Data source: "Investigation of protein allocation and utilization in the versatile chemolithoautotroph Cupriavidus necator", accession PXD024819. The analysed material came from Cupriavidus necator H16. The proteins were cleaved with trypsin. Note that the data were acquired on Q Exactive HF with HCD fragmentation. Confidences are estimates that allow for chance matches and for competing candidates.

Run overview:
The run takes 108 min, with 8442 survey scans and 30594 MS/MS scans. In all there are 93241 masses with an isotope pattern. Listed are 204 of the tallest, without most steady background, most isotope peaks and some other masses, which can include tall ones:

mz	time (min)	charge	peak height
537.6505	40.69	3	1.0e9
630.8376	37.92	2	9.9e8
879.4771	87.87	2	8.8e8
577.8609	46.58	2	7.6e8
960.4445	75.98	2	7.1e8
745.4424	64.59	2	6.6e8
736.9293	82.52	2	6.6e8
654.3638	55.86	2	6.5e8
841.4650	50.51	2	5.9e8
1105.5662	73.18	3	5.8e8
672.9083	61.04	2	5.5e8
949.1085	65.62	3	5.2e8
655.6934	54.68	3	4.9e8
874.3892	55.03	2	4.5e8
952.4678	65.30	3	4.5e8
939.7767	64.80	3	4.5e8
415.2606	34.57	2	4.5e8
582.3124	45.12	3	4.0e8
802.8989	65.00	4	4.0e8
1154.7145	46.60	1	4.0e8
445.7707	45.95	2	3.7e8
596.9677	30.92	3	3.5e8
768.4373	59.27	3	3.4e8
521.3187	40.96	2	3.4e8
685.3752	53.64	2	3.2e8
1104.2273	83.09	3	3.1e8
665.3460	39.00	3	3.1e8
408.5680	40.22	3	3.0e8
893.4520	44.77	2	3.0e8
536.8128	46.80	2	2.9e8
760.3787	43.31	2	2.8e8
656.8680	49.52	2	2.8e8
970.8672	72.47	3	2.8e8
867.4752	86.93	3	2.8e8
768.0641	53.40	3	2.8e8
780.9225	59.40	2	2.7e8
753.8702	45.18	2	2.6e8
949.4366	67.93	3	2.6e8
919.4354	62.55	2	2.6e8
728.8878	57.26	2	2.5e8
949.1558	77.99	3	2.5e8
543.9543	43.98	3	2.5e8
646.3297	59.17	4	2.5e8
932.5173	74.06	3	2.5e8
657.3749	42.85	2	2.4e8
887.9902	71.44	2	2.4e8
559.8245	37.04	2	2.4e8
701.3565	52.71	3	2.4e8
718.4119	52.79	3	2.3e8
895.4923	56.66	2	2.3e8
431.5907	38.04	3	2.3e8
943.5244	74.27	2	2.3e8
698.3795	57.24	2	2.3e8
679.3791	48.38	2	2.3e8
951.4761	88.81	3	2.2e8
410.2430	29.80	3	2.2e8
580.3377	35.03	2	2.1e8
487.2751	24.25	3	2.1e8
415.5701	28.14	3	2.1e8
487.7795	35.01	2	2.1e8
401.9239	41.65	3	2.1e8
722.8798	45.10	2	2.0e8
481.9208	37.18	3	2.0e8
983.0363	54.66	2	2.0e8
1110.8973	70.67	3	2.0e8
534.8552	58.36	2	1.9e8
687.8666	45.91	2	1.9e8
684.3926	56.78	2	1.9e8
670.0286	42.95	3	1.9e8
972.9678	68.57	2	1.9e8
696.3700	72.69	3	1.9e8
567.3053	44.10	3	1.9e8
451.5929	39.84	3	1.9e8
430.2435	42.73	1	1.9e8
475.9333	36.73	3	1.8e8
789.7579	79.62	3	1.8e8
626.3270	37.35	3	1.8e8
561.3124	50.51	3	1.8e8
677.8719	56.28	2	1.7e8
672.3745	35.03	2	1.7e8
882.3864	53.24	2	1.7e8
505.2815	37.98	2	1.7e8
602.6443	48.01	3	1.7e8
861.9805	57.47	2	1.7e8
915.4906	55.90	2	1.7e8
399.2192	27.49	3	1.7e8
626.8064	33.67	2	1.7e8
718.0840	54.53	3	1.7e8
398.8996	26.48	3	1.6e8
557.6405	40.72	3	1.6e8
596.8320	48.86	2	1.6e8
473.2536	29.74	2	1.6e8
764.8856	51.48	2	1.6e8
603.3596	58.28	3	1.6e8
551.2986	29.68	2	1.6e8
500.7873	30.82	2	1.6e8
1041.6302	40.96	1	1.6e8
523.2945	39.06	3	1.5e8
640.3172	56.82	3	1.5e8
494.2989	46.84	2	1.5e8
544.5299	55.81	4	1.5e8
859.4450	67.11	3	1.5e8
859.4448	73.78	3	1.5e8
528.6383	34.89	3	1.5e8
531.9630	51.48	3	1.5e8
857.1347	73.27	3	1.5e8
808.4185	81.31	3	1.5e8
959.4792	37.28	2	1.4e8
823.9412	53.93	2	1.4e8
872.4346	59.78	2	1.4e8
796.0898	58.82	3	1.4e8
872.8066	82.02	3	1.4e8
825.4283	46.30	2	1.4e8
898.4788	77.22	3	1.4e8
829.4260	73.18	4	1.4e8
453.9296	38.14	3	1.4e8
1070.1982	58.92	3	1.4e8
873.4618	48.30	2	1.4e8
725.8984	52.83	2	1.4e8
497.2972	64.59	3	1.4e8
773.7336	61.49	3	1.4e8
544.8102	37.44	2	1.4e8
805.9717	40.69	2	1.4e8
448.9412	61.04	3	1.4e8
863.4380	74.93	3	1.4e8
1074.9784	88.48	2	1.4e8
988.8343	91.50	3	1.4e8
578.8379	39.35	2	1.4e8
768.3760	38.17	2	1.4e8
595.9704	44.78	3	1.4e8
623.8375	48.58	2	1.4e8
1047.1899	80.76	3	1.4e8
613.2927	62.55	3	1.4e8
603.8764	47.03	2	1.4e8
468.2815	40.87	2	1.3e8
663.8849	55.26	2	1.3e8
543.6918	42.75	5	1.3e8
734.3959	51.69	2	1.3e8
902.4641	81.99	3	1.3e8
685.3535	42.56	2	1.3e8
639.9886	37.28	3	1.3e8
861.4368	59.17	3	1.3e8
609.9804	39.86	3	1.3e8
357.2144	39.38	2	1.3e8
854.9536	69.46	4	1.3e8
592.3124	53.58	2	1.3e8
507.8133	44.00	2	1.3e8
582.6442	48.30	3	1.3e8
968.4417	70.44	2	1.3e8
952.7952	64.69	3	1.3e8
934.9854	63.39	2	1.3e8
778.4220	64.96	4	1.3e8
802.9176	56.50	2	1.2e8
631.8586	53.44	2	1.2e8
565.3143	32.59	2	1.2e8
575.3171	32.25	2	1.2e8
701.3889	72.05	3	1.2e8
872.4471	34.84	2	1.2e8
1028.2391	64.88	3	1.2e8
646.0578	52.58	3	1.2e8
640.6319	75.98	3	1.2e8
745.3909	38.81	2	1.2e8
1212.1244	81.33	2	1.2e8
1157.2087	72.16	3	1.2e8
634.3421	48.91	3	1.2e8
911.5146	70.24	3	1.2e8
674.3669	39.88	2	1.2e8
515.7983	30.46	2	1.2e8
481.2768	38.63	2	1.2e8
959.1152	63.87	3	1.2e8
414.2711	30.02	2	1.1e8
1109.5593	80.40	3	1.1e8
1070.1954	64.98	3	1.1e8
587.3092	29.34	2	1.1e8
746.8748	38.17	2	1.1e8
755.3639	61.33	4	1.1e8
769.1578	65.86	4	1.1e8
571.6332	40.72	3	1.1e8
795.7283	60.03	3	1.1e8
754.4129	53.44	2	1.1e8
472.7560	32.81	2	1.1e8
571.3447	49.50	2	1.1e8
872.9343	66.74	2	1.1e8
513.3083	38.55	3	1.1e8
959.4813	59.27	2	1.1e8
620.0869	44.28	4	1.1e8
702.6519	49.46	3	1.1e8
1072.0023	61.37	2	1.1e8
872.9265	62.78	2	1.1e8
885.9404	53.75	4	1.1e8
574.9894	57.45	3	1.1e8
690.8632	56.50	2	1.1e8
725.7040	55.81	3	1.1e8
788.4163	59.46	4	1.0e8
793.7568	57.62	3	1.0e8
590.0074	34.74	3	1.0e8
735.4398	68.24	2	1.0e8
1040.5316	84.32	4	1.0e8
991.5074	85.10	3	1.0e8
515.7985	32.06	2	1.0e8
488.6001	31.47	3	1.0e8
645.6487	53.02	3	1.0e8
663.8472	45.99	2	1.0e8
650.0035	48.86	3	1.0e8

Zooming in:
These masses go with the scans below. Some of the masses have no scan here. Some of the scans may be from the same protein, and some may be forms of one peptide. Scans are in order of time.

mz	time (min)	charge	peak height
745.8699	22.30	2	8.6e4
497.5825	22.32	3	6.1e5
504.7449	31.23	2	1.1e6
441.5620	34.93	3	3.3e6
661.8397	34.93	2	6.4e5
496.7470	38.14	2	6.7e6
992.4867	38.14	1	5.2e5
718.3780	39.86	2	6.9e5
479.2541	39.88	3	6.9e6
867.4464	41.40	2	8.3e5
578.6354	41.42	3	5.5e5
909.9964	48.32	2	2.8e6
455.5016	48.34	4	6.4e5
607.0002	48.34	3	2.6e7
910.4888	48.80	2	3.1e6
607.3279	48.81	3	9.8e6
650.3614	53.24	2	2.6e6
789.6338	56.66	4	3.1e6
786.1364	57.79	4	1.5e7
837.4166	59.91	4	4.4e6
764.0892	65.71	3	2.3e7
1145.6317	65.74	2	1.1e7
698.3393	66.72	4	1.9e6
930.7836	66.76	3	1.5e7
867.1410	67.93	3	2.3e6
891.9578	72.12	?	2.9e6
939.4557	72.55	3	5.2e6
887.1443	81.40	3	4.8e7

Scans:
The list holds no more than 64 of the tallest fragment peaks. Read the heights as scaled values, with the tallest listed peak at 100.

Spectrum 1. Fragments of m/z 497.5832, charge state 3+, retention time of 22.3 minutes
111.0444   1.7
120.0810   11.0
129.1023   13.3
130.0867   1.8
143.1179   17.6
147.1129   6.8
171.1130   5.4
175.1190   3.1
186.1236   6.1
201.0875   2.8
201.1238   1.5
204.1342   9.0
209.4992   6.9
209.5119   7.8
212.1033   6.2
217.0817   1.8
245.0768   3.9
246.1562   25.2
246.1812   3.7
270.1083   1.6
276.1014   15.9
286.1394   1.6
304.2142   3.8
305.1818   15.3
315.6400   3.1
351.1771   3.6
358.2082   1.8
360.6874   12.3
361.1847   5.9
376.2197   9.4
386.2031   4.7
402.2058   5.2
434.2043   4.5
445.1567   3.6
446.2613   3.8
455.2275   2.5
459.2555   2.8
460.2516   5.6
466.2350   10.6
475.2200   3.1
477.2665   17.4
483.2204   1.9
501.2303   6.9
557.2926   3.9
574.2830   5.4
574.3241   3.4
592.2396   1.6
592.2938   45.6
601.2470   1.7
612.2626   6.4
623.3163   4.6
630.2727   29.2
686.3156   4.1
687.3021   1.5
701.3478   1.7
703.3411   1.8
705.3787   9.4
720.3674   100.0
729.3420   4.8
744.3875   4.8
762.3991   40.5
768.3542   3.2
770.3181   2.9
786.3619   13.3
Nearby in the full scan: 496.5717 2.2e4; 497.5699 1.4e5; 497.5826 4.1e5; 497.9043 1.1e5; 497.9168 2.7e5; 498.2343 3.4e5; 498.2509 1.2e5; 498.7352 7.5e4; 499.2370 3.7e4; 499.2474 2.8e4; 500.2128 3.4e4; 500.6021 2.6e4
Annotation:
y1	147.1129
y2	204.1342
y3	305.1818
y4	376.2197
y5	477.2665
y6	592.2938
y7	705.3787
y8	762.3991
b2	186.1236
b4	386.2031
b5	501.2303
b6	630.2727
b6^2+	315.6400
b7	729.3420
b8	786.3619
y1-H2O	129.1023
y1-NH3	130.0867
y4-H2O	358.2082
y5-H2O	459.2555
y6-H2O	574.2830
y8-H2O	744.3875
b3-H2O^2+	120.0810
b5-H2O	483.2204
b6-H2O	612.2626
b8-H2O	768.3542
a7	701.3478
int(GL-CO)	143.1179
int(GL)	171.1130
int(AE)	201.0875
int(DT)	217.0817
int(ED)	245.0768
int(EVG)	286.1394
int(AEDE)	445.1567
Assignment: GKAEDEVGLDTATGK - almost certain
From: GDP-mannose 4,6-dehydratase (gmd, Q0K7P5)
Likely interfering peptide: AGM(ox)PYVDAR/2 at m/z 498.23, with y1 175.1190, y2 246.1562, b3 276.1014, y3 361.1847, y4 460.2516, y5 623.3163, y6 720.3674

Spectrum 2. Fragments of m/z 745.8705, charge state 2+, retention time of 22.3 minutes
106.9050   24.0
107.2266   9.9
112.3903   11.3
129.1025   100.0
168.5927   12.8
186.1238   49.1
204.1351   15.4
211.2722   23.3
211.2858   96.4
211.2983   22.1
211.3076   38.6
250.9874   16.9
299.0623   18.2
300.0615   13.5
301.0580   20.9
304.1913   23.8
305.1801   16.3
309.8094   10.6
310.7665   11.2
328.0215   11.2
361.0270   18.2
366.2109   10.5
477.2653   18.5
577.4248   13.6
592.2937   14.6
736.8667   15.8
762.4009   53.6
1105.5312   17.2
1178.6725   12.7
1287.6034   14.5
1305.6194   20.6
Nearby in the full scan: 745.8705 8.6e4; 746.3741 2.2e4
The same neutral mass as scan 1, at another charge and at about the same time. The peaks in common include that scan's b2, y2, y3, y5, y6 and y8.
Annotation:
y2	204.1351
y3	305.1801
y5	477.2653
y6	592.2937
y8	762.4009
y11	1105.5312
y13	1305.6194
b2	186.1238
b13	1287.6034
y1-H2O	129.1025
prec-H2O^2+	736.8667
Assignment: GKAEDEVGLDTATGK - almost certain
From: GDP-mannose 4,6-dehydratase (gmd, Q0K7P5)

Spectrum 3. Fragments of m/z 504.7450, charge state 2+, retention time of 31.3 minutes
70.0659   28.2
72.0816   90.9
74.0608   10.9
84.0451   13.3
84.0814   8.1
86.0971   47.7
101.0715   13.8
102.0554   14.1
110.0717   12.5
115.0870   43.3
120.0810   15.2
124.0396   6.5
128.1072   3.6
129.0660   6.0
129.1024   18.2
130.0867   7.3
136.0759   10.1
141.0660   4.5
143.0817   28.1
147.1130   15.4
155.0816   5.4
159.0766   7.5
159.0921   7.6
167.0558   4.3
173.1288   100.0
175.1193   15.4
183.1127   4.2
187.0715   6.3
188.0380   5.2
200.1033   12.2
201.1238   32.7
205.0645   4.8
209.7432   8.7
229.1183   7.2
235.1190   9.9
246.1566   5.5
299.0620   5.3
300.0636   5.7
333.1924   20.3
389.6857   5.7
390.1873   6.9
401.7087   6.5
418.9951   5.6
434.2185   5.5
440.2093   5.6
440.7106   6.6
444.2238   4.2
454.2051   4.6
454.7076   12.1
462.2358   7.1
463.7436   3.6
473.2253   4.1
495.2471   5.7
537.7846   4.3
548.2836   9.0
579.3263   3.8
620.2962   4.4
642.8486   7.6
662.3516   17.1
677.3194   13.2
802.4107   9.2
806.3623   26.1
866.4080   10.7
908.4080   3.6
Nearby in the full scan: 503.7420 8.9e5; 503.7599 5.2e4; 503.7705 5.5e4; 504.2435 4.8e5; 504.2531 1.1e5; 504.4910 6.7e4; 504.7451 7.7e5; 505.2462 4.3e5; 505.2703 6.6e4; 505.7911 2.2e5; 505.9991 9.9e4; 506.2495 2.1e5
Annotation:
y1	147.1130
y2	333.1924
y3	462.2358
y5	662.3516
y7	866.4080
b2	143.0817
b3	200.1033
y1-H2O	129.1024
y1-NH3	130.0867
y3-H2O	444.2238
y7-CH4SO	802.4107
a2	115.0870
Imm-E-H2O	84.0451
Imm-K-NH3	84.0814
Imm-L/I	86.0971
Imm-E	102.0554
Imm-W	159.0921
Assignment: AAGM(ox)SLEWK - almost certain
From: GDP-mannose 4,6-dehydratase (gmd, Q0K7P5)

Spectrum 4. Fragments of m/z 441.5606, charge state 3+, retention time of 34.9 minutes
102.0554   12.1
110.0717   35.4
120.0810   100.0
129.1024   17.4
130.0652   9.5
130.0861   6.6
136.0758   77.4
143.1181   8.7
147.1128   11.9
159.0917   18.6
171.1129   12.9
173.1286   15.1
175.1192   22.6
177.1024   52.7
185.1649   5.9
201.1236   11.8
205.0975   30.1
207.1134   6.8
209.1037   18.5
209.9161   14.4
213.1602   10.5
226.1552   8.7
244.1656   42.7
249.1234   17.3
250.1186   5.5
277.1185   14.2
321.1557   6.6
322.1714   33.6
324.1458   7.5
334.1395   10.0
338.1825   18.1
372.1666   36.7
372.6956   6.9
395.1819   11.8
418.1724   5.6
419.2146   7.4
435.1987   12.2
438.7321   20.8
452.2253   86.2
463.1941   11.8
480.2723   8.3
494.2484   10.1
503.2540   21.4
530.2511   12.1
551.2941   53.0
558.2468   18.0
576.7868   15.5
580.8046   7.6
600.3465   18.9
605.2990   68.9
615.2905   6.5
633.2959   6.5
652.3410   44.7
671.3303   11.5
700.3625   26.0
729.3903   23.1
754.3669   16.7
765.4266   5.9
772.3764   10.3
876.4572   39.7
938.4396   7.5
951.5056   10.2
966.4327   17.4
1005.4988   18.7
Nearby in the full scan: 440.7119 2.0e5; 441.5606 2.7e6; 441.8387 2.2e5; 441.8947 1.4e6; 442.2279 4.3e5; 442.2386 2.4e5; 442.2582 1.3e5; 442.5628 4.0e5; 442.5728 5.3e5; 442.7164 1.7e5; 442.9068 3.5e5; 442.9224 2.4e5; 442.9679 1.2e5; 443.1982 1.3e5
Annotation:
y1	175.1192
y2	338.1825
y3	452.2253
y4	551.2941
y5	652.3410
y6	765.4266
y7	951.5056
b3	372.1666
b4	558.2468
b5	671.3303
b6	772.3764
y2-NH3	321.1557
y3-NH3	435.1987
b6-H2O	754.3669
a2	207.1134
a4	530.2511
int(AHW)	395.1819
Imm-H	110.0717
Imm-Y	136.0758
Imm-W	159.0917
Assignment: YAHWITVNYR - almost certain
From: GDP-mannose 4,6-dehydratase (gmd, Q0K7P5)

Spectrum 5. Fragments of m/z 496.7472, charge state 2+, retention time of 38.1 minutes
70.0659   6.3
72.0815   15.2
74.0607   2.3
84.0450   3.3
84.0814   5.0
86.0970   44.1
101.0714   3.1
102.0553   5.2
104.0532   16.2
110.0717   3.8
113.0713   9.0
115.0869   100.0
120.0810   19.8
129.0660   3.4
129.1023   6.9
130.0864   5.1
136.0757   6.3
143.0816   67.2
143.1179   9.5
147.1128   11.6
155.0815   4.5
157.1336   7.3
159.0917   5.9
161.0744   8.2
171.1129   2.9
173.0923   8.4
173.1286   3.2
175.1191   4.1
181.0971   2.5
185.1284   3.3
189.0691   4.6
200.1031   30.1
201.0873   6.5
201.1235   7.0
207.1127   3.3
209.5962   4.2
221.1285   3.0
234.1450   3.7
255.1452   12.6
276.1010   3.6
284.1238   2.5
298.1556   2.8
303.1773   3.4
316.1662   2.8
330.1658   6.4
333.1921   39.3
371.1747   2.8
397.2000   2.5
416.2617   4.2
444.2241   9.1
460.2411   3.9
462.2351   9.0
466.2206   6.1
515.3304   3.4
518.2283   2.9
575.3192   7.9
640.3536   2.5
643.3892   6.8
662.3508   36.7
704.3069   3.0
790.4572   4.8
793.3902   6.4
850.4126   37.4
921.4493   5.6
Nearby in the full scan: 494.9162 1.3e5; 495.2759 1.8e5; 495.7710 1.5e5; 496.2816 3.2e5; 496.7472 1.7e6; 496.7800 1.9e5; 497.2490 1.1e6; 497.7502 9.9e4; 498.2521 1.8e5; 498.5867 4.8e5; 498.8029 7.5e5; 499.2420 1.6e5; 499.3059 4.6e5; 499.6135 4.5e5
Relative to scan 3, this peptide measures about 16.00 Da lighter. The peaks in common include that scan's b2, b3, y1, y2, y3 and y5. Shifted by that mass: that scan's y7 to 850.4126.
Annotation:
y1	147.1128
y2	333.1921
y3	462.2351
y4	575.3192
y5	662.3508
y6	793.3902
y6^2+	397.2000
y7	850.4126
y8	921.4493
b2	143.0816
b3	200.1031
y1-H2O	129.1023
y1-NH3	130.0864
y2-NH3	316.1662
y3-H2O	444.2241
a2	115.0869
int(AG-CO)	101.0714
int(AG)	129.0660
int(GM-CO)	161.0744
int(SL-CO)	173.1286
int(GM)	189.0691
int(SL)	201.1235
int(GMS)	276.1010
int(SLE)	330.1658
Imm-E-H2O	84.0450
Imm-K-NH3	84.0814
Imm-L/I	86.0970
Imm-E	102.0553
Imm-M	104.0532
Imm-W	159.0917
Assignment: AAGMSLEWK - almost certain
From: GDP-mannose 4,6-dehydratase (gmd, Q0K7P5)
Likely interfering peptide: AEFGAVLGAR/2 at m/z 495.77, with y1 175.1191, b2 201.0873, y3 303.1773, y4 416.2617, y5 515.3304, y7 643.3892, y8 790.4572

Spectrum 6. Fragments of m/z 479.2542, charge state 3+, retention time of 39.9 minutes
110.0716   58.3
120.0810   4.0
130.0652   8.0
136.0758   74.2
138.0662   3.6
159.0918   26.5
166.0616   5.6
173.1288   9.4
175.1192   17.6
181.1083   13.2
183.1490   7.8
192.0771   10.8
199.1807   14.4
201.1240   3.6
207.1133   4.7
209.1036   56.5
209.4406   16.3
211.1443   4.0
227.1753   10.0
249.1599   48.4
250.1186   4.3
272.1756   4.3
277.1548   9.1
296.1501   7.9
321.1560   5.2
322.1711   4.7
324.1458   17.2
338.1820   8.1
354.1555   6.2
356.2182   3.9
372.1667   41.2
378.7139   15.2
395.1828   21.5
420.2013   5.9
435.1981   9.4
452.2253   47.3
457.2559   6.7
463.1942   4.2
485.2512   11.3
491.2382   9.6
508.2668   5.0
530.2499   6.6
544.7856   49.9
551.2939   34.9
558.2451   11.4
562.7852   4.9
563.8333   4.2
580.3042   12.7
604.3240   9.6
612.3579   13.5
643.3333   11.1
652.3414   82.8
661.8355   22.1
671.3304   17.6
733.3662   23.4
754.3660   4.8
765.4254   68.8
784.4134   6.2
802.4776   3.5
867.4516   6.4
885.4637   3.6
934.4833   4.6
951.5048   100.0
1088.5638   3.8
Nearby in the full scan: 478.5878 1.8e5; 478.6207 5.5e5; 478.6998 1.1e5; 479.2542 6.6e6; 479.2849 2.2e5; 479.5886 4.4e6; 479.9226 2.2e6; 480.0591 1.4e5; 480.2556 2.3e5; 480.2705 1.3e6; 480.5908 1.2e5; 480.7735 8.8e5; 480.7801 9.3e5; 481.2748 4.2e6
Against scan 4, the neutral mass is about 113.08 Da heavier. Shared peaks include that scan's y1, y2, y3, y4, y5, y6 and y7. Moved by the same mass: that scan's b3 to 485.2512 (b4 here), b4 to 671.3304 (b5 here), b5 to 784.4134 (b6 here), b6 to 885.4637 (b7 here).
Annotation:
y1	175.1192
y2	338.1820
y3	452.2253
y4	551.2939
y5	652.3414
y6	765.4254
y7	951.5048
y8	1088.5638
y8^2+	544.7856
y9^2+	580.3042
y10^2+	661.8355
b2	277.1548
b4	485.2512
b5	671.3304
b6	784.4134
b7	885.4637
y2-NH3	321.1560
y3-NH3	435.1981
y7-NH3	934.4833
b7-H2O	867.4516
a2	249.1599
a4	457.2559
a5	643.3333
int(TV-CO)	173.1288
int(AH-CO)	181.1083
int(TV)	201.1240
int(AH)	209.1036
int(HW-CO)	296.1501
int(HW)	324.1458
int(YAH)	372.1667
int(AHW)	395.1828
int(AHWI)	508.2668
int(YAHW)	558.2451
Imm-H	110.0716
Imm-Y	136.0758
Imm-W	159.0918
Assignment: LYAHWITVNYR - almost certain
From: GDP-mannose 4,6-dehydratase (gmd, Q0K7P5)

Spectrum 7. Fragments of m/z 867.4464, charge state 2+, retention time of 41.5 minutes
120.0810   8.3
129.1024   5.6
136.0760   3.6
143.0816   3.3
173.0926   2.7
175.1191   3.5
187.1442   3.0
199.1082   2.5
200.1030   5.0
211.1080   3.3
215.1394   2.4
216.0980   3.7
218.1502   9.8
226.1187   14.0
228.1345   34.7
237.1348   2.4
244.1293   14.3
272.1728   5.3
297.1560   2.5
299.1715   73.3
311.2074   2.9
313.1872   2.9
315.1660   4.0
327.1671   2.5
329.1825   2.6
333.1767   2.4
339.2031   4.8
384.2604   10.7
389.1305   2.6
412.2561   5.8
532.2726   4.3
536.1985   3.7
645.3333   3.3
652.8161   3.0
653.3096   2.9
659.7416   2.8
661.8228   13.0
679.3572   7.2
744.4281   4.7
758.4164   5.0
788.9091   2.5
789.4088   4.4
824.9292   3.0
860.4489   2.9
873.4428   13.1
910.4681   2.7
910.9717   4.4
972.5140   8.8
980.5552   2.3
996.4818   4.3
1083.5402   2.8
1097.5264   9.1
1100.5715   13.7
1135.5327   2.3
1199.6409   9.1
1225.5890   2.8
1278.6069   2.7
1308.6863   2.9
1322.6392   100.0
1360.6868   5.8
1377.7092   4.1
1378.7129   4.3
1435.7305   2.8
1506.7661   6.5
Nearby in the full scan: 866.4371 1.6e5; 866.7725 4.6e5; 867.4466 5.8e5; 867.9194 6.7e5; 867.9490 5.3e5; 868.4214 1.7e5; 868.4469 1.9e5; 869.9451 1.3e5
Annotation:
y1	175.1191
y2	272.1728
y5	679.3572
y8	996.4818
y9	1097.5264
y10	1225.5890
y11	1322.6392
y11^2+	661.8228
y12	1435.7305
y13	1506.7661
b2	228.1345
b3	299.1715
b4	412.2561
y11-H2O^2+	652.8161
y11-NH3^2+	653.3096
b2-NH3	211.1080
a4	384.2604
int(TP)	199.1082
int(QA)	200.1030
int(PQ)	226.1187
int(QAI)	313.1872
int(PQT)	327.1671
int(IPQ)	339.2031
Imm-F	120.0810
Imm-Y	136.0760
Assignment: VQAIPQTESTPFYPR - almost certain
From: GDP-mannose 4,6-dehydratase (gmd, Q0K7P5)

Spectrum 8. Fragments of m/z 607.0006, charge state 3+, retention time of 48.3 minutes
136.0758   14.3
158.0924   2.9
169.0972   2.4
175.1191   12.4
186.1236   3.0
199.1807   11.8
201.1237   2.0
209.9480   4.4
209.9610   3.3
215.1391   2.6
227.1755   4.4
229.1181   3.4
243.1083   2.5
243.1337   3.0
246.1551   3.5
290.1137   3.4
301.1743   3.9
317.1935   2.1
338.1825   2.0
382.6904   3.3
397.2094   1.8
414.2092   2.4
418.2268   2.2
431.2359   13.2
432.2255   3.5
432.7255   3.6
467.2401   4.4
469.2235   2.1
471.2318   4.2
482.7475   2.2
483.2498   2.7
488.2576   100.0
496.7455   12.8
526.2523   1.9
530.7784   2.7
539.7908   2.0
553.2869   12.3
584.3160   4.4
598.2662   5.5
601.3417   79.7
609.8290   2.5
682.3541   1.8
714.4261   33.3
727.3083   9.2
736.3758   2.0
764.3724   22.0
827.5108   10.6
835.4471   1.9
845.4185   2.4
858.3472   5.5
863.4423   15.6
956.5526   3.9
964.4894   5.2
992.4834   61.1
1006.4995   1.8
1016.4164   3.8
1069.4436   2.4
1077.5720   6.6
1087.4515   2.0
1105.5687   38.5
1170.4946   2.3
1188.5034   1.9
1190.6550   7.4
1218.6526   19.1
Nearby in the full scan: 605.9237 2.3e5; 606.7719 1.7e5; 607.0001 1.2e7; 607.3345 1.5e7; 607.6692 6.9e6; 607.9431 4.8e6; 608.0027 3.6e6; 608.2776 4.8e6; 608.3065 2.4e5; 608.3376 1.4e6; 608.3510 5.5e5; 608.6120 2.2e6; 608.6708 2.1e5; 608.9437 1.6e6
Annotation:
y1	175.1191
y2	246.1551
y3	317.1935
y4	431.2359
y5	488.2576
y6	601.3417
y6^2+	301.1743
y7	714.4261
y8	827.5108
y9	956.5526
b3	467.2401
b6	764.3724
b6^2+	382.6904
b7	863.4423
b7^2+	432.2255
b8	992.4834
b8^2+	496.7455
b9	1105.5687
b9^2+	553.2869
b10	1218.6526
b10^2+	609.8290
y1-NH3	158.0924
y4-NH3	414.2092
y5-NH3	471.2318
y6-NH3	584.3160
a6	736.3758
a7	835.4471
a8	964.4894
a9	1077.5720
a10	1190.6550
int(PA)	169.0972
int(LL-CO)	199.1807
int(EV-CO)	201.1237
int(EL-CO)	215.1391
int(LL)	227.1755
int(EV)	229.1181
int(GNA)	243.1083
int(EL)	243.1337
int(PAEV)	397.2094
int(PAEVE)	526.2523
Imm-Y	136.0758
b7^2+ M+1	432.7255
Assignment: FYRPAEVELLIGNAAR - almost certain
From: GDP-mannose 4,6-dehydratase (gmd, Q0K7P5)
Likely interfering peptide: GSYLNVTAGTMEEMYR/3 at m/z 607.94, with y2 338.1825, y3 469.2235, y4 598.2662, y5 727.3083, y6 858.3472, y8 1016.4164, y9 1087.4515, y10 1188.5034

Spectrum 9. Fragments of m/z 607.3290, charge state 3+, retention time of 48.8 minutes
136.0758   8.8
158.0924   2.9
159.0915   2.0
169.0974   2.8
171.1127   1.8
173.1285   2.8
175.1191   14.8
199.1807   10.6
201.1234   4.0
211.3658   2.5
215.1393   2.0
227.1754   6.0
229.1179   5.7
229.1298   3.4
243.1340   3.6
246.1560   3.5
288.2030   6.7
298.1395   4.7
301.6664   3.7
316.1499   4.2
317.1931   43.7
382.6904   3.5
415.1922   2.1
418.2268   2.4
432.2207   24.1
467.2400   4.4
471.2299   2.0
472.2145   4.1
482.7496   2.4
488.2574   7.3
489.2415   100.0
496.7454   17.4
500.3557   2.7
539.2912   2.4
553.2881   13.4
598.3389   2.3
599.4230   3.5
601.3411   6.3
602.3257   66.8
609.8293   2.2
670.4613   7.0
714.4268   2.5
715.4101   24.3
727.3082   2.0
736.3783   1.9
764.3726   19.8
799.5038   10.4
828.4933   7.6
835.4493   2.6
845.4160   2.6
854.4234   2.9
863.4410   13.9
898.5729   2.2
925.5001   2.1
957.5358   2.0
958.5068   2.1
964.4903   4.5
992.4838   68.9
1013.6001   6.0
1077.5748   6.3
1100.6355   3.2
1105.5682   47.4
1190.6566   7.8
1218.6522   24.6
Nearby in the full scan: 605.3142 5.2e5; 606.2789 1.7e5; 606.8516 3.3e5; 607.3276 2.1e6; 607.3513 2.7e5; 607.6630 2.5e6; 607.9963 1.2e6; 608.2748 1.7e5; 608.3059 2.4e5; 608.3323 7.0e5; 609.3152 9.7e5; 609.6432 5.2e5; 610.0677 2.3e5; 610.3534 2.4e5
Compared with scan 8, this peptide measures about 0.99 Da heavier. Shared peaks include that scan's b8^2+, b9, b9^2+, b10, b10^2+, y1, y2 and y3. Moved by the same mass, divided by the ion's charge: scan 8's y4 to 432.2207, y5 to 489.2415, y6 to 602.3257, y6^2+ to 301.6664, y7 to 715.4101.
Annotation:
y1	175.1191
y2	246.1560
y3	317.1931
y4	432.2207
y5	489.2415
y6	602.3257
y6^2+	301.6664
y7	715.4101
y8	828.4933
y9	957.5358
b3	467.2400
b6	764.3726
b6^2+	382.6904
b7	863.4410
b8	992.4838
b8^2+	496.7454
b9	1105.5682
b9^2+	553.2881
b10	1218.6522
b10^2+	609.8293
y1-NH3	158.0924
y2-NH3	229.1298
y4-NH3	415.1922
y5-NH3	472.2145
a6	736.3783
a7	835.4493
a8	964.4903
a9	1077.5748
a10	1190.6566
int(PA)	169.0974
int(IG)	171.1127
int(LL-CO)	199.1807
int(EV-CO)	201.1234
int(EL-CO)	215.1393
int(LL)	227.1754
int(EV)	229.1179
int(EL)	243.1340
int(PAE)	298.1395
Imm-Y	136.0758
Assignment: FYRPAEVELLIGN(deam)AAR - almost certain
From: GDP-mannose 4,6-dehydratase (gmd, Q0K7P5)

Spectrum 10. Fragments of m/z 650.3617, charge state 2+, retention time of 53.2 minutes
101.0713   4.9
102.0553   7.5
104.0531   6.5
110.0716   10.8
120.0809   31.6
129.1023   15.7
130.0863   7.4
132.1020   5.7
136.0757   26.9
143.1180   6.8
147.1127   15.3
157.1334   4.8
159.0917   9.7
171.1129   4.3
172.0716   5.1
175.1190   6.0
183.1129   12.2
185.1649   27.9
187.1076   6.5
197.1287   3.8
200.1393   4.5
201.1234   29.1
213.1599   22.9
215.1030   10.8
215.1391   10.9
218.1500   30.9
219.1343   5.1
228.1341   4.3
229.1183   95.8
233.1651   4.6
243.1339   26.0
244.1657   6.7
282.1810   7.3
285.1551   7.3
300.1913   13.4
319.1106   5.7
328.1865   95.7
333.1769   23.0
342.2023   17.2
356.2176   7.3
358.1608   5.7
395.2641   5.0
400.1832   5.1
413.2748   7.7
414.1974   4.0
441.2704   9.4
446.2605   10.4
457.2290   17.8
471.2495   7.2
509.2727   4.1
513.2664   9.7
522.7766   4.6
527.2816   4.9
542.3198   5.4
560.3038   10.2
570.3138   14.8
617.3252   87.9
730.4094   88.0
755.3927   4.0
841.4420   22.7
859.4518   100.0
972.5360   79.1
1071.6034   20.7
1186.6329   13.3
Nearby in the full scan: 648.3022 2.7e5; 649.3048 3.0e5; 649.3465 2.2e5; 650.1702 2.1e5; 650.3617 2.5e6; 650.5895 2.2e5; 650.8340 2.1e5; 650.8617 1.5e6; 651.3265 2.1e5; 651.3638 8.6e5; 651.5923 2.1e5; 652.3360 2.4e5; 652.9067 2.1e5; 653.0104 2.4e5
Annotation:
y1	147.1127
y2	218.1500
y3	333.1769
y4	446.2605
y5	560.3038
y6	617.3252
y7	730.4094
y8	859.4518
y9	972.5360
y10	1071.6034
y11	1186.6329
b2	229.1183
b3	328.1865
b4	441.2704
b5	570.3138
y1-H2O	129.1023
y1-NH3	130.0863
y2-H2O	200.1393
y8-H2O	841.4420
a2	201.1234
a3	300.1913
a4	413.2748
a5	542.3198
int(LG-CO)	143.1180
int(LG)	171.1129
int(GN)	172.0716
int(VL-CO)	185.1649
int(DV-CO)	187.1076
int(VL)	213.1599
int(DV)	215.1030
int(LE-CO)	215.1391
int(NL)	228.1341
int(LE)	243.1339
int(LGN)	285.1551
int(VLE)	342.2023
int(LEL)	356.2176
int(GNLD)	400.1832
int(ELGN)	414.1974
int(DVLE)	457.2290
Imm-E	102.0553
Assignment: LDVLELGNLDAK - almost certain
From: GDP-mannose 4,6-dehydratase (gmd, Q0K7P5)

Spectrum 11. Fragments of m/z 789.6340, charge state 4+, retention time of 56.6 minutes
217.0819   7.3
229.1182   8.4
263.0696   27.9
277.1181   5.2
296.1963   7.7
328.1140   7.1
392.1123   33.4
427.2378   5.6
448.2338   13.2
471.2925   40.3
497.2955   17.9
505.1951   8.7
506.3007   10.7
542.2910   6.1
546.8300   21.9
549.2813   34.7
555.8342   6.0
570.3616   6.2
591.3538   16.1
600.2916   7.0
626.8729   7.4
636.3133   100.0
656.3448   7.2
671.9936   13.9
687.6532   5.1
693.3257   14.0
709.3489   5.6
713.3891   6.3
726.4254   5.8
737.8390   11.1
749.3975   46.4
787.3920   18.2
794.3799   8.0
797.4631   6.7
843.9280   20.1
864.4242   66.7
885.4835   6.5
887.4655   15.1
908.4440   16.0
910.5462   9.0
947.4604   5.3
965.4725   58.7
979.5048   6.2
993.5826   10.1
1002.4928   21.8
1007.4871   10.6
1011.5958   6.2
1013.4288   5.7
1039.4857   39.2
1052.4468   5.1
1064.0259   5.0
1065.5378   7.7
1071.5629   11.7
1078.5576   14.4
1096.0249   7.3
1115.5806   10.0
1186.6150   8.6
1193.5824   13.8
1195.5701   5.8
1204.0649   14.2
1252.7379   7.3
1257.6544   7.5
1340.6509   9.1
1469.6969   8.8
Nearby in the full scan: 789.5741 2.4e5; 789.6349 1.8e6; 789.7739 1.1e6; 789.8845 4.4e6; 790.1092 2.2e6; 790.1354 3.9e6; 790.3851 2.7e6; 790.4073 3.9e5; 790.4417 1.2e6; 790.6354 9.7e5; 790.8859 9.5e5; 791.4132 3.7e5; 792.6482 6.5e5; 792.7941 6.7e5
Annotation:
y3	448.2338
y4	549.2813
y5	636.3133
y6	749.3975
y7	864.4242
y8	965.4725
y9	1078.5576
y10	1193.5824
y11	1340.6509
y12	1469.6969
b2	263.0696
b3	392.1123
b4	505.1951
b9	1013.4288
b13^2+	737.8390
b14^2+	794.3799
b16^2+	908.4440
b18^2+	1039.4857
b18^3+	693.3257
b19^2+	1096.0249
b21^2+	1204.0649
y8-H2O	947.4604
b3-CH4SO	328.1140
int(TD)	217.0819
int(VE)	229.1182
int(EF)	277.1181
Assignment: M(ox)DELGVTNHPNLHLVEFDLTDLSTC(cam)IR - almost certain
From: GDP-mannose 4,6-dehydratase (gmd, Q0K7P5)

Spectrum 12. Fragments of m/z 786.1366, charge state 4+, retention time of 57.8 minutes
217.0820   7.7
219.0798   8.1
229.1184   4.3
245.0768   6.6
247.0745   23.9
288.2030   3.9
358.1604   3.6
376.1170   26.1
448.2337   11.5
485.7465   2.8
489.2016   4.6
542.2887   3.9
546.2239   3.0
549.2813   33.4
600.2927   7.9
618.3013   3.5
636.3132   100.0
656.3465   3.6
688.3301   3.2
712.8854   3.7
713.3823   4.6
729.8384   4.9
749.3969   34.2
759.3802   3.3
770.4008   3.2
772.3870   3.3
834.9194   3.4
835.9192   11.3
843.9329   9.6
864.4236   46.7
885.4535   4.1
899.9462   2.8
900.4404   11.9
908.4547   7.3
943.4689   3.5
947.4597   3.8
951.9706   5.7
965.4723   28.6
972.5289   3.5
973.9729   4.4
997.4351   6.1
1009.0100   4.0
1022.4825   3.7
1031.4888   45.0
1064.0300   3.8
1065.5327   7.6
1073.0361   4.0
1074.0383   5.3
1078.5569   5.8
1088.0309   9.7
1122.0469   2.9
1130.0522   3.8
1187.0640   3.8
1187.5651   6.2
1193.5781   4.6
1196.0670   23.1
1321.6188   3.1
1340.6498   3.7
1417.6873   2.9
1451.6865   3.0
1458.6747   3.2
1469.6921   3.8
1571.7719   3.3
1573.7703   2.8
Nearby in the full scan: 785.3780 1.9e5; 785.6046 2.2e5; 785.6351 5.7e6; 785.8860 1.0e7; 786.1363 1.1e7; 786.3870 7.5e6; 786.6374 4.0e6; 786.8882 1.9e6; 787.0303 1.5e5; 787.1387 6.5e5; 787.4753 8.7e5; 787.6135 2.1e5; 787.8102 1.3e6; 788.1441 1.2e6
Annotation:
y2	288.2030
y3	448.2337
y4	549.2813
y5	636.3132
y6	749.3969
y7	864.4236
y8	965.4723
y9	1078.5569
y10	1193.5781
y11	1340.6498
y12	1469.6921
b2	247.0745
b3	376.1170
b4	489.2016
b5	546.2239
b9	997.4351
b12	1321.6188
b13	1458.6747
b13^2+	729.8384
b14	1571.7719
b15^2+	835.9192
b16^2+	900.4404
b17^2+	973.9729
b18^2+	1031.4888
b19^2+	1088.0309
b21^2+	1196.0670
y5-H2O	618.3013
y8-H2O	947.4597
y12-H2O	1451.6865
b18-H2O^2+	1022.4825
b21-H2O^2+	1187.0640
a2	219.0798
int(TD)	217.0820
int(VE)	229.1184
int(DE)	245.0768
int(DEL)	358.1604
b21-H2O^2+ M+1	1187.5651
Assignment: MDELGVTNHPNLHLVEFDLTDLSTC(cam)IR at M+2 - almost certain
From: GDP-mannose 4,6-dehydratase (gmd, Q0K7P5)

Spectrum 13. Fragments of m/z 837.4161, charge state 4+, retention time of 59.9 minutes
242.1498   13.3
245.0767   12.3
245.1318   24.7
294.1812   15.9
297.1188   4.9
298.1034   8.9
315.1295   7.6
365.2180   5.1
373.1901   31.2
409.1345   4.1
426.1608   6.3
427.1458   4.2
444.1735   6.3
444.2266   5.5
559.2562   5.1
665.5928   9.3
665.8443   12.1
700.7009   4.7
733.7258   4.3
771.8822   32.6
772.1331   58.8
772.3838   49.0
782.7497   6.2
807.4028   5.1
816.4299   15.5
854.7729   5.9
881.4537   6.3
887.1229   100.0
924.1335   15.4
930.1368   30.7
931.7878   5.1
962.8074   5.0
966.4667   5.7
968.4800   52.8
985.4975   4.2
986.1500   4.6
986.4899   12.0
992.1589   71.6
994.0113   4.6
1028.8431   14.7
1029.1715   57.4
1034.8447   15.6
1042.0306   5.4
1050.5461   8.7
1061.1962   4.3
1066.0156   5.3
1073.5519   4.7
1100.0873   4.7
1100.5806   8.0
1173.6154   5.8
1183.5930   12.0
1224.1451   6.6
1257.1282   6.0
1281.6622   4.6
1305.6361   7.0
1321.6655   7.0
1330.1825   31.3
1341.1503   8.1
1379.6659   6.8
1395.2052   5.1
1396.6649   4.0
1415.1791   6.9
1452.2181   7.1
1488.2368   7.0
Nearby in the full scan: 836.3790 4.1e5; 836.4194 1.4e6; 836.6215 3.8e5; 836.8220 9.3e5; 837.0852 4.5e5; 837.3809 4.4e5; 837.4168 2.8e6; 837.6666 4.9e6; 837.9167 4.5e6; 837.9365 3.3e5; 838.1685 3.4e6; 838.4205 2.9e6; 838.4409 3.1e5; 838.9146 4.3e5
Annotation:
y2	294.1812
y3	365.2180
y17^2+	994.0113
y18^2+	1050.5461
y18^3+	700.7009
y19^2+	1100.0873
y19^3+	733.7258
y20^2+	1173.6154
y20^3+	782.7497
y21^2+	1224.1451
y21^3+	816.4299
y22^2+	1281.6622
y22^3+	854.7729
y23^2+	1330.1825
y23^3+	887.1229
y24^3+	930.1368
y25^2+	1452.2181
y25^3+	968.4800
y26^3+	992.1589
y27^3+	1034.8447
b2	245.1318
b3	373.1901
b4	444.2266
b5	559.2562
y17-NH3^2+	985.4975
y18-NH3^2+	1042.0306
y23-NH3^2+	1321.6655
int(LQ)	242.1498
int(DE)	245.0767
int(QAD)	315.1295
int(QADE)	444.1735
y19^2+ M+1	1100.5806
Assignment: MLQADEPDTFVLATNRTETVRDFVTMAFK - highly likely
From: GDP-mannose 4,6-dehydratase (gmd, Q0K7P5)

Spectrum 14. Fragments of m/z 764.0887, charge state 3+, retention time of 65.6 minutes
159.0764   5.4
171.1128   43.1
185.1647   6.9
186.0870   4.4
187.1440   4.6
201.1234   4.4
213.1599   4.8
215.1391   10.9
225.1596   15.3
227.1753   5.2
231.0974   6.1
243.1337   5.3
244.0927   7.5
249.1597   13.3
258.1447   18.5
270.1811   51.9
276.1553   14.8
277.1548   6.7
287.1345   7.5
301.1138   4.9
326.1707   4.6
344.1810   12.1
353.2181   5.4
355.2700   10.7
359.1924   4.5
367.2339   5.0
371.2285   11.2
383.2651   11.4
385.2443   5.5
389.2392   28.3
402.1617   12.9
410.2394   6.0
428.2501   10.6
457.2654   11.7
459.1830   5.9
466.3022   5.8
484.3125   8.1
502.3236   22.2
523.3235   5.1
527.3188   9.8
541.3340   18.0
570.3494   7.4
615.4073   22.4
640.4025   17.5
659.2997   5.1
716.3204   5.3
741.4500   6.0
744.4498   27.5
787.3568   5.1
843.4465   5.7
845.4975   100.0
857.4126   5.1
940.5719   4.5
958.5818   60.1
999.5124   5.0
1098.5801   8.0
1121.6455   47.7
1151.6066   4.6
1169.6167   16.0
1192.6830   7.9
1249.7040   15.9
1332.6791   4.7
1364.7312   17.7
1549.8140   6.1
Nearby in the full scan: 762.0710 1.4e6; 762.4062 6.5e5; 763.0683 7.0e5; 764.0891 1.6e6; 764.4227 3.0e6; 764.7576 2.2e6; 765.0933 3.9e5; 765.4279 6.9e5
Annotation:
y2	276.1553
y3	389.2392
y4	502.3236
y5	615.4073
y6	744.4498
y7	845.4975
y8	958.5818
y9	1121.6455
y10	1192.6830
y11	1249.7040
y12	1364.7312
y14	1549.8140
b2	171.1128
b3	270.1811
b4	383.2651
b5	484.3125
b6	541.3340
b7	640.4025
b8	741.4500
b12	1098.5801
b13	1169.6167
b14	1332.6791
y2-H2O	258.1447
y3-H2O	371.2285
y8-H2O	940.5719
b5-H2O	466.3022
b6-H2O	523.3235
b13-H2O	1151.6066
a4	355.2700
int(TG)	159.0764
int(VI-CO)	185.1647
int(GQ)	186.0870
int(IT-CO)	187.1440
int(VT)	201.1234
int(VI)	213.1599
int(IT)	215.1391
int(LL)	227.1753
int(TE)	231.0974
int(EL)	243.1337
int(QD)	244.0927
int(YL-CO)	249.1597
int(YL)	277.1548
int(TGQ)	287.1345
int(GQD)	301.1138
int(LTE-H2O)	326.1707
int(LTE)	344.1810
int(TGVT)	359.1924
int(AVIT)	385.2443
int(TGQD)	402.1617
int(LTEL)	457.2654
Assignment: VAVITGVTGQDGAYLTELLLEK - almost certain
From: GDP-mannose 4,6-dehydratase (gmd, Q0K7P5)

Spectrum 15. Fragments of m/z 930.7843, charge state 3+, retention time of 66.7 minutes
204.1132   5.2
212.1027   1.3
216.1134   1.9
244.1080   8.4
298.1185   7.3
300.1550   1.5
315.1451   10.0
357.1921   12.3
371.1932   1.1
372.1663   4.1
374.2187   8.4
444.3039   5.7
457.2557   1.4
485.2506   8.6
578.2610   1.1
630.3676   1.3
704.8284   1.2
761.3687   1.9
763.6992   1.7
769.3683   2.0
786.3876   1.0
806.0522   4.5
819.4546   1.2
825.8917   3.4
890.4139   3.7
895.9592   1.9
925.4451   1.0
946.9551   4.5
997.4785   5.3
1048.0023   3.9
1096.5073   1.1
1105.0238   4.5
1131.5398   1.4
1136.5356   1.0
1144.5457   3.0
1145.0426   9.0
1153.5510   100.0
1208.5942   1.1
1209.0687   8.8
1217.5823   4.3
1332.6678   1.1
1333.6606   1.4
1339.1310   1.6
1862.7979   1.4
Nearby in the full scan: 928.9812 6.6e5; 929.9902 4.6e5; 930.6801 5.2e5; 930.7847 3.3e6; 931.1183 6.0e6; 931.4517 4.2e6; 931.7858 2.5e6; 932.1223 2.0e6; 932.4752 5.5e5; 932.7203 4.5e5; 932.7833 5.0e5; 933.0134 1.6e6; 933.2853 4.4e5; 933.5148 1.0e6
Annotation:
y3	444.3039
y5	630.3676
y11^2+	704.8284
y12^2+	761.3687
y13^2+	825.8917
y14^2+	890.4139
y15^2+	946.9551
y16^2+	997.4785
y17^2+	1048.0023
y18^2+	1105.0238
y19^2+	1153.5510
y20^2+	1217.5823
y22^2+	1339.1310
b3	357.1921
b4	485.2506
y18-NH3^2+	1096.5073
y19-H2O^2+	1144.5457
y19-NH3^2+	1145.0426
y20-NH3^2+	1209.0687
a4	457.2557
int(PN)	212.1027
int(GW-CO)	216.1134
int(GW)	244.1080
int(VEA)	300.1550
int(WQ)	315.1451
int(GWQ)	372.1663
Assignment: LGWQPNTTLEELC(cam)QMMVEADLRR - almost certain
From: GDP-mannose 4,6-dehydratase (gmd, Q0K7P5)

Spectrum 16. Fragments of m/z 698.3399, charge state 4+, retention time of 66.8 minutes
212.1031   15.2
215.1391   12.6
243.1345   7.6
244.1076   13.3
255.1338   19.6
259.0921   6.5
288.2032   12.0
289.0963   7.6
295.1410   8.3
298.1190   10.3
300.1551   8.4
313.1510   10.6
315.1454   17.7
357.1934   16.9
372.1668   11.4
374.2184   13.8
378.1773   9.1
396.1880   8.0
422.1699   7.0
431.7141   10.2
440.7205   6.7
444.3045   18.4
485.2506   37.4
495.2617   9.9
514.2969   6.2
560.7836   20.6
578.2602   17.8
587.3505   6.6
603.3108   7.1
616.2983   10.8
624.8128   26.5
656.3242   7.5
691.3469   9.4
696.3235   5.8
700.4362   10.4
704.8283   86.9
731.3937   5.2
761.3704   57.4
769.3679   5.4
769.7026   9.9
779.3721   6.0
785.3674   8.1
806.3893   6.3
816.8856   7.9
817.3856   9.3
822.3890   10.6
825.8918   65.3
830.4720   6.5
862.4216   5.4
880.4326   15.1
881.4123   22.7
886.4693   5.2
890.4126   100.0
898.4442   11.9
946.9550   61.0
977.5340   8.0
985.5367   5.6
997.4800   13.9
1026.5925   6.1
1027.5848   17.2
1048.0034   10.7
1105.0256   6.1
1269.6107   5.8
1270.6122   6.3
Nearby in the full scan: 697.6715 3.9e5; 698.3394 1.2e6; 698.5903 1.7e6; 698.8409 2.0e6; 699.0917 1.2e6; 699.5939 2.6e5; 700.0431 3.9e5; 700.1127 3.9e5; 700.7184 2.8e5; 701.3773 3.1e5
Same neutral mass as scan 15, in a different charge state and at about the same time. Recurring here: scan 15's y11^2+, y12^2+, y13^2+, y14^2+, y15^2+, y16^2+, y17^2+ and y18^2+.
Annotation:
y3	444.3045
y8^2+	495.2617
y9^2+	560.7836
y10^2+	624.8128
y11^2+	704.8283
y12^2+	761.3704
y13^2+	825.8918
y14^2+	890.4126
y15^2+	946.9550
y16^2+	997.4800
y17^2+	1048.0034
y18^2+	1105.0256
y19^3+	769.3679
b3	357.1934
b4	485.2506
b8	898.4442
b11	1269.6107
y10-NH3^2+	616.2983
y13-H2O^2+	816.8856
y13-NH3^2+	817.3856
b8-H2O	880.4326
b8-NH3	881.4123
int(PN)	212.1031
int(TL)	215.1391
int(LE)	243.1345
int(GW)	244.1076
int(EE)	259.0921
int(C(cam)Q)	289.0963
int(PNT-H2O)	295.1410
int(VEA)	300.1551
int(PNT)	313.1510
int(WQ)	315.1454
int(GWQ)	372.1668
int(PNTTLE)	656.3242
y19^3+ M+1	769.7026
b11 M+1	1270.6122
Assignment: LGWQPNTTLEELC(cam)QMMVEADLRR - almost certain
From: GDP-mannose 4,6-dehydratase (gmd, Q0K7P5)

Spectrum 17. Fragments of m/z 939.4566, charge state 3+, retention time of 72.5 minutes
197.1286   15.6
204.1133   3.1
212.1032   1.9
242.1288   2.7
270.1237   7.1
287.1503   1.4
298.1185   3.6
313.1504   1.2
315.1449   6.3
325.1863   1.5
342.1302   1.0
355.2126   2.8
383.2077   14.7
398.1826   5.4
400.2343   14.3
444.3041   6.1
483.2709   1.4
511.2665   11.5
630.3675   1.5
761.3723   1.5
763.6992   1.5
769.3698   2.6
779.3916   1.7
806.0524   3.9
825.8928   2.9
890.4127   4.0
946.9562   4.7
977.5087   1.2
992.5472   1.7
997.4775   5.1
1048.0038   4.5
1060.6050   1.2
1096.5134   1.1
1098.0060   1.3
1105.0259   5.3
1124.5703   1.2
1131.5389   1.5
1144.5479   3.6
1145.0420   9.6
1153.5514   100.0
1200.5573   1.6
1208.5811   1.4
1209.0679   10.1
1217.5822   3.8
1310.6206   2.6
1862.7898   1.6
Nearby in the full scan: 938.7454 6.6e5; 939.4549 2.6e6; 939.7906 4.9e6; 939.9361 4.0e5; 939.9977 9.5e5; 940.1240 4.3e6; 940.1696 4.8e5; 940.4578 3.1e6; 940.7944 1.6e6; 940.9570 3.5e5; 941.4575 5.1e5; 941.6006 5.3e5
Against scan 15, this peptide measures about 26.02 Da heavier. Shared peaks include that scan's y13^2+, y14^2+, y15^2+, y16^2+, y17^2+, y18^2+, y19^2+ and y20^2+. Shifted by that mass: scan 15's b3 to 383.2077, b4 to 511.2665.
Annotation:
y3	444.3041
y5	630.3675
y12^2+	761.3723
y13^2+	825.8928
y14^2+	890.4127
y15^2+	946.9562
y16^2+	997.4775
y17^2+	1048.0038
y18^2+	1105.0259
y19^2+	1153.5514
y20^2+	1217.5822
y21^2+	1310.6206
b2	197.1286
b3	383.2077
b4	511.2665
y18-NH3^2+	1096.5134
y19-H2O^2+	1144.5479
y19-NH3^2+	1145.0420
y20-H2O^2+	1208.5811
y20-NH3^2+	1209.0679
a3	355.2126
a4	483.2709
int(PN)	212.1032
int(WQ-CO)	287.1503
int(PNT)	313.1504
int(WQ)	315.1449
Assignment: (+26)-LGWQPNTTLEELC(cam)QMMVEADLRR - highly likely
From: GDP-mannose 4,6-dehydratase (gmd, Q0K7P5)

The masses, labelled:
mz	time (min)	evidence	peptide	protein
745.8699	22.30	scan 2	GKAEDEVGLDTATGK	gmd
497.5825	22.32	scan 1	GKAEDEVGLDTATGK	gmd
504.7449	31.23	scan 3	AAGM(ox)SLEWK	gmd
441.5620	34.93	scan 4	YAHWITVNYR	gmd
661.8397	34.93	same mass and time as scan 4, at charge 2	YAHWITVNYR	gmd
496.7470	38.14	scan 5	AAGMSLEWK	gmd
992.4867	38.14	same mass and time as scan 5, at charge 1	AAGMSLEWK	gmd
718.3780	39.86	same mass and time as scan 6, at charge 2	LYAHWITVNYR	gmd
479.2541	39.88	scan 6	LYAHWITVNYR	gmd
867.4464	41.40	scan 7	VQAIPQTESTPFYPR	gmd
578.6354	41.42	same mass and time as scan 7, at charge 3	VQAIPQTESTPFYPR	gmd
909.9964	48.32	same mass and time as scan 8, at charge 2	FYRPAEVELLIGNAAR	gmd
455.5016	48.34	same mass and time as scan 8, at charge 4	FYRPAEVELLIGNAAR	gmd
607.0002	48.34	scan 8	FYRPAEVELLIGNAAR	gmd
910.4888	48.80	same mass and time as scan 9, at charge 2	FYRPAEVELLIGN(deam)AAR	gmd
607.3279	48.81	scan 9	FYRPAEVELLIGN(deam)AAR	gmd
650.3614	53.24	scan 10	LDVLELGNLDAK	gmd
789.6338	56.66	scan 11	M(ox)DELGVTNHPNLHLVEFDLTDLSTC(cam)IR	gmd
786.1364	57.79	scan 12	MDELGVTNHPNLHLVEFDLTDLSTC(cam)IR at M+2	gmd
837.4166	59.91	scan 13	MLQADEPDTFVLATNRTETVRDFVTMAFK	gmd
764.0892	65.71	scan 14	VAVITGVTGQDGAYLTELLLEK	gmd
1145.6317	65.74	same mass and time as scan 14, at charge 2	VAVITGVTGQDGAYLTELLLEK	gmd
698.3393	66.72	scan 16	LGWQPNTTLEELC(cam)QMMVEADLRR	gmd
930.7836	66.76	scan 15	LGWQPNTTLEELC(cam)QMMVEADLRR	gmd
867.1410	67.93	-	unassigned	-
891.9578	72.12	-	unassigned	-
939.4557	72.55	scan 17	(+26)-LGWQPNTTLEELC(cam)QMMVEADLRR	gmd
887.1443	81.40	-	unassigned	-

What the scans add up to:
- Scans 1, 2, 3, 4, 5, 6, 7, 8, 9, 10, 11, 12, 13, 14, 15, 16 and 17: 11 peptides of GDP-mannose 4,6-dehydratase (gmd, Q0K7P5). These scans cover residues 5-26, 45-71, 136-150, 158-168, 209-220, 236-288, 297-312 and 317-339 of its 346 residues.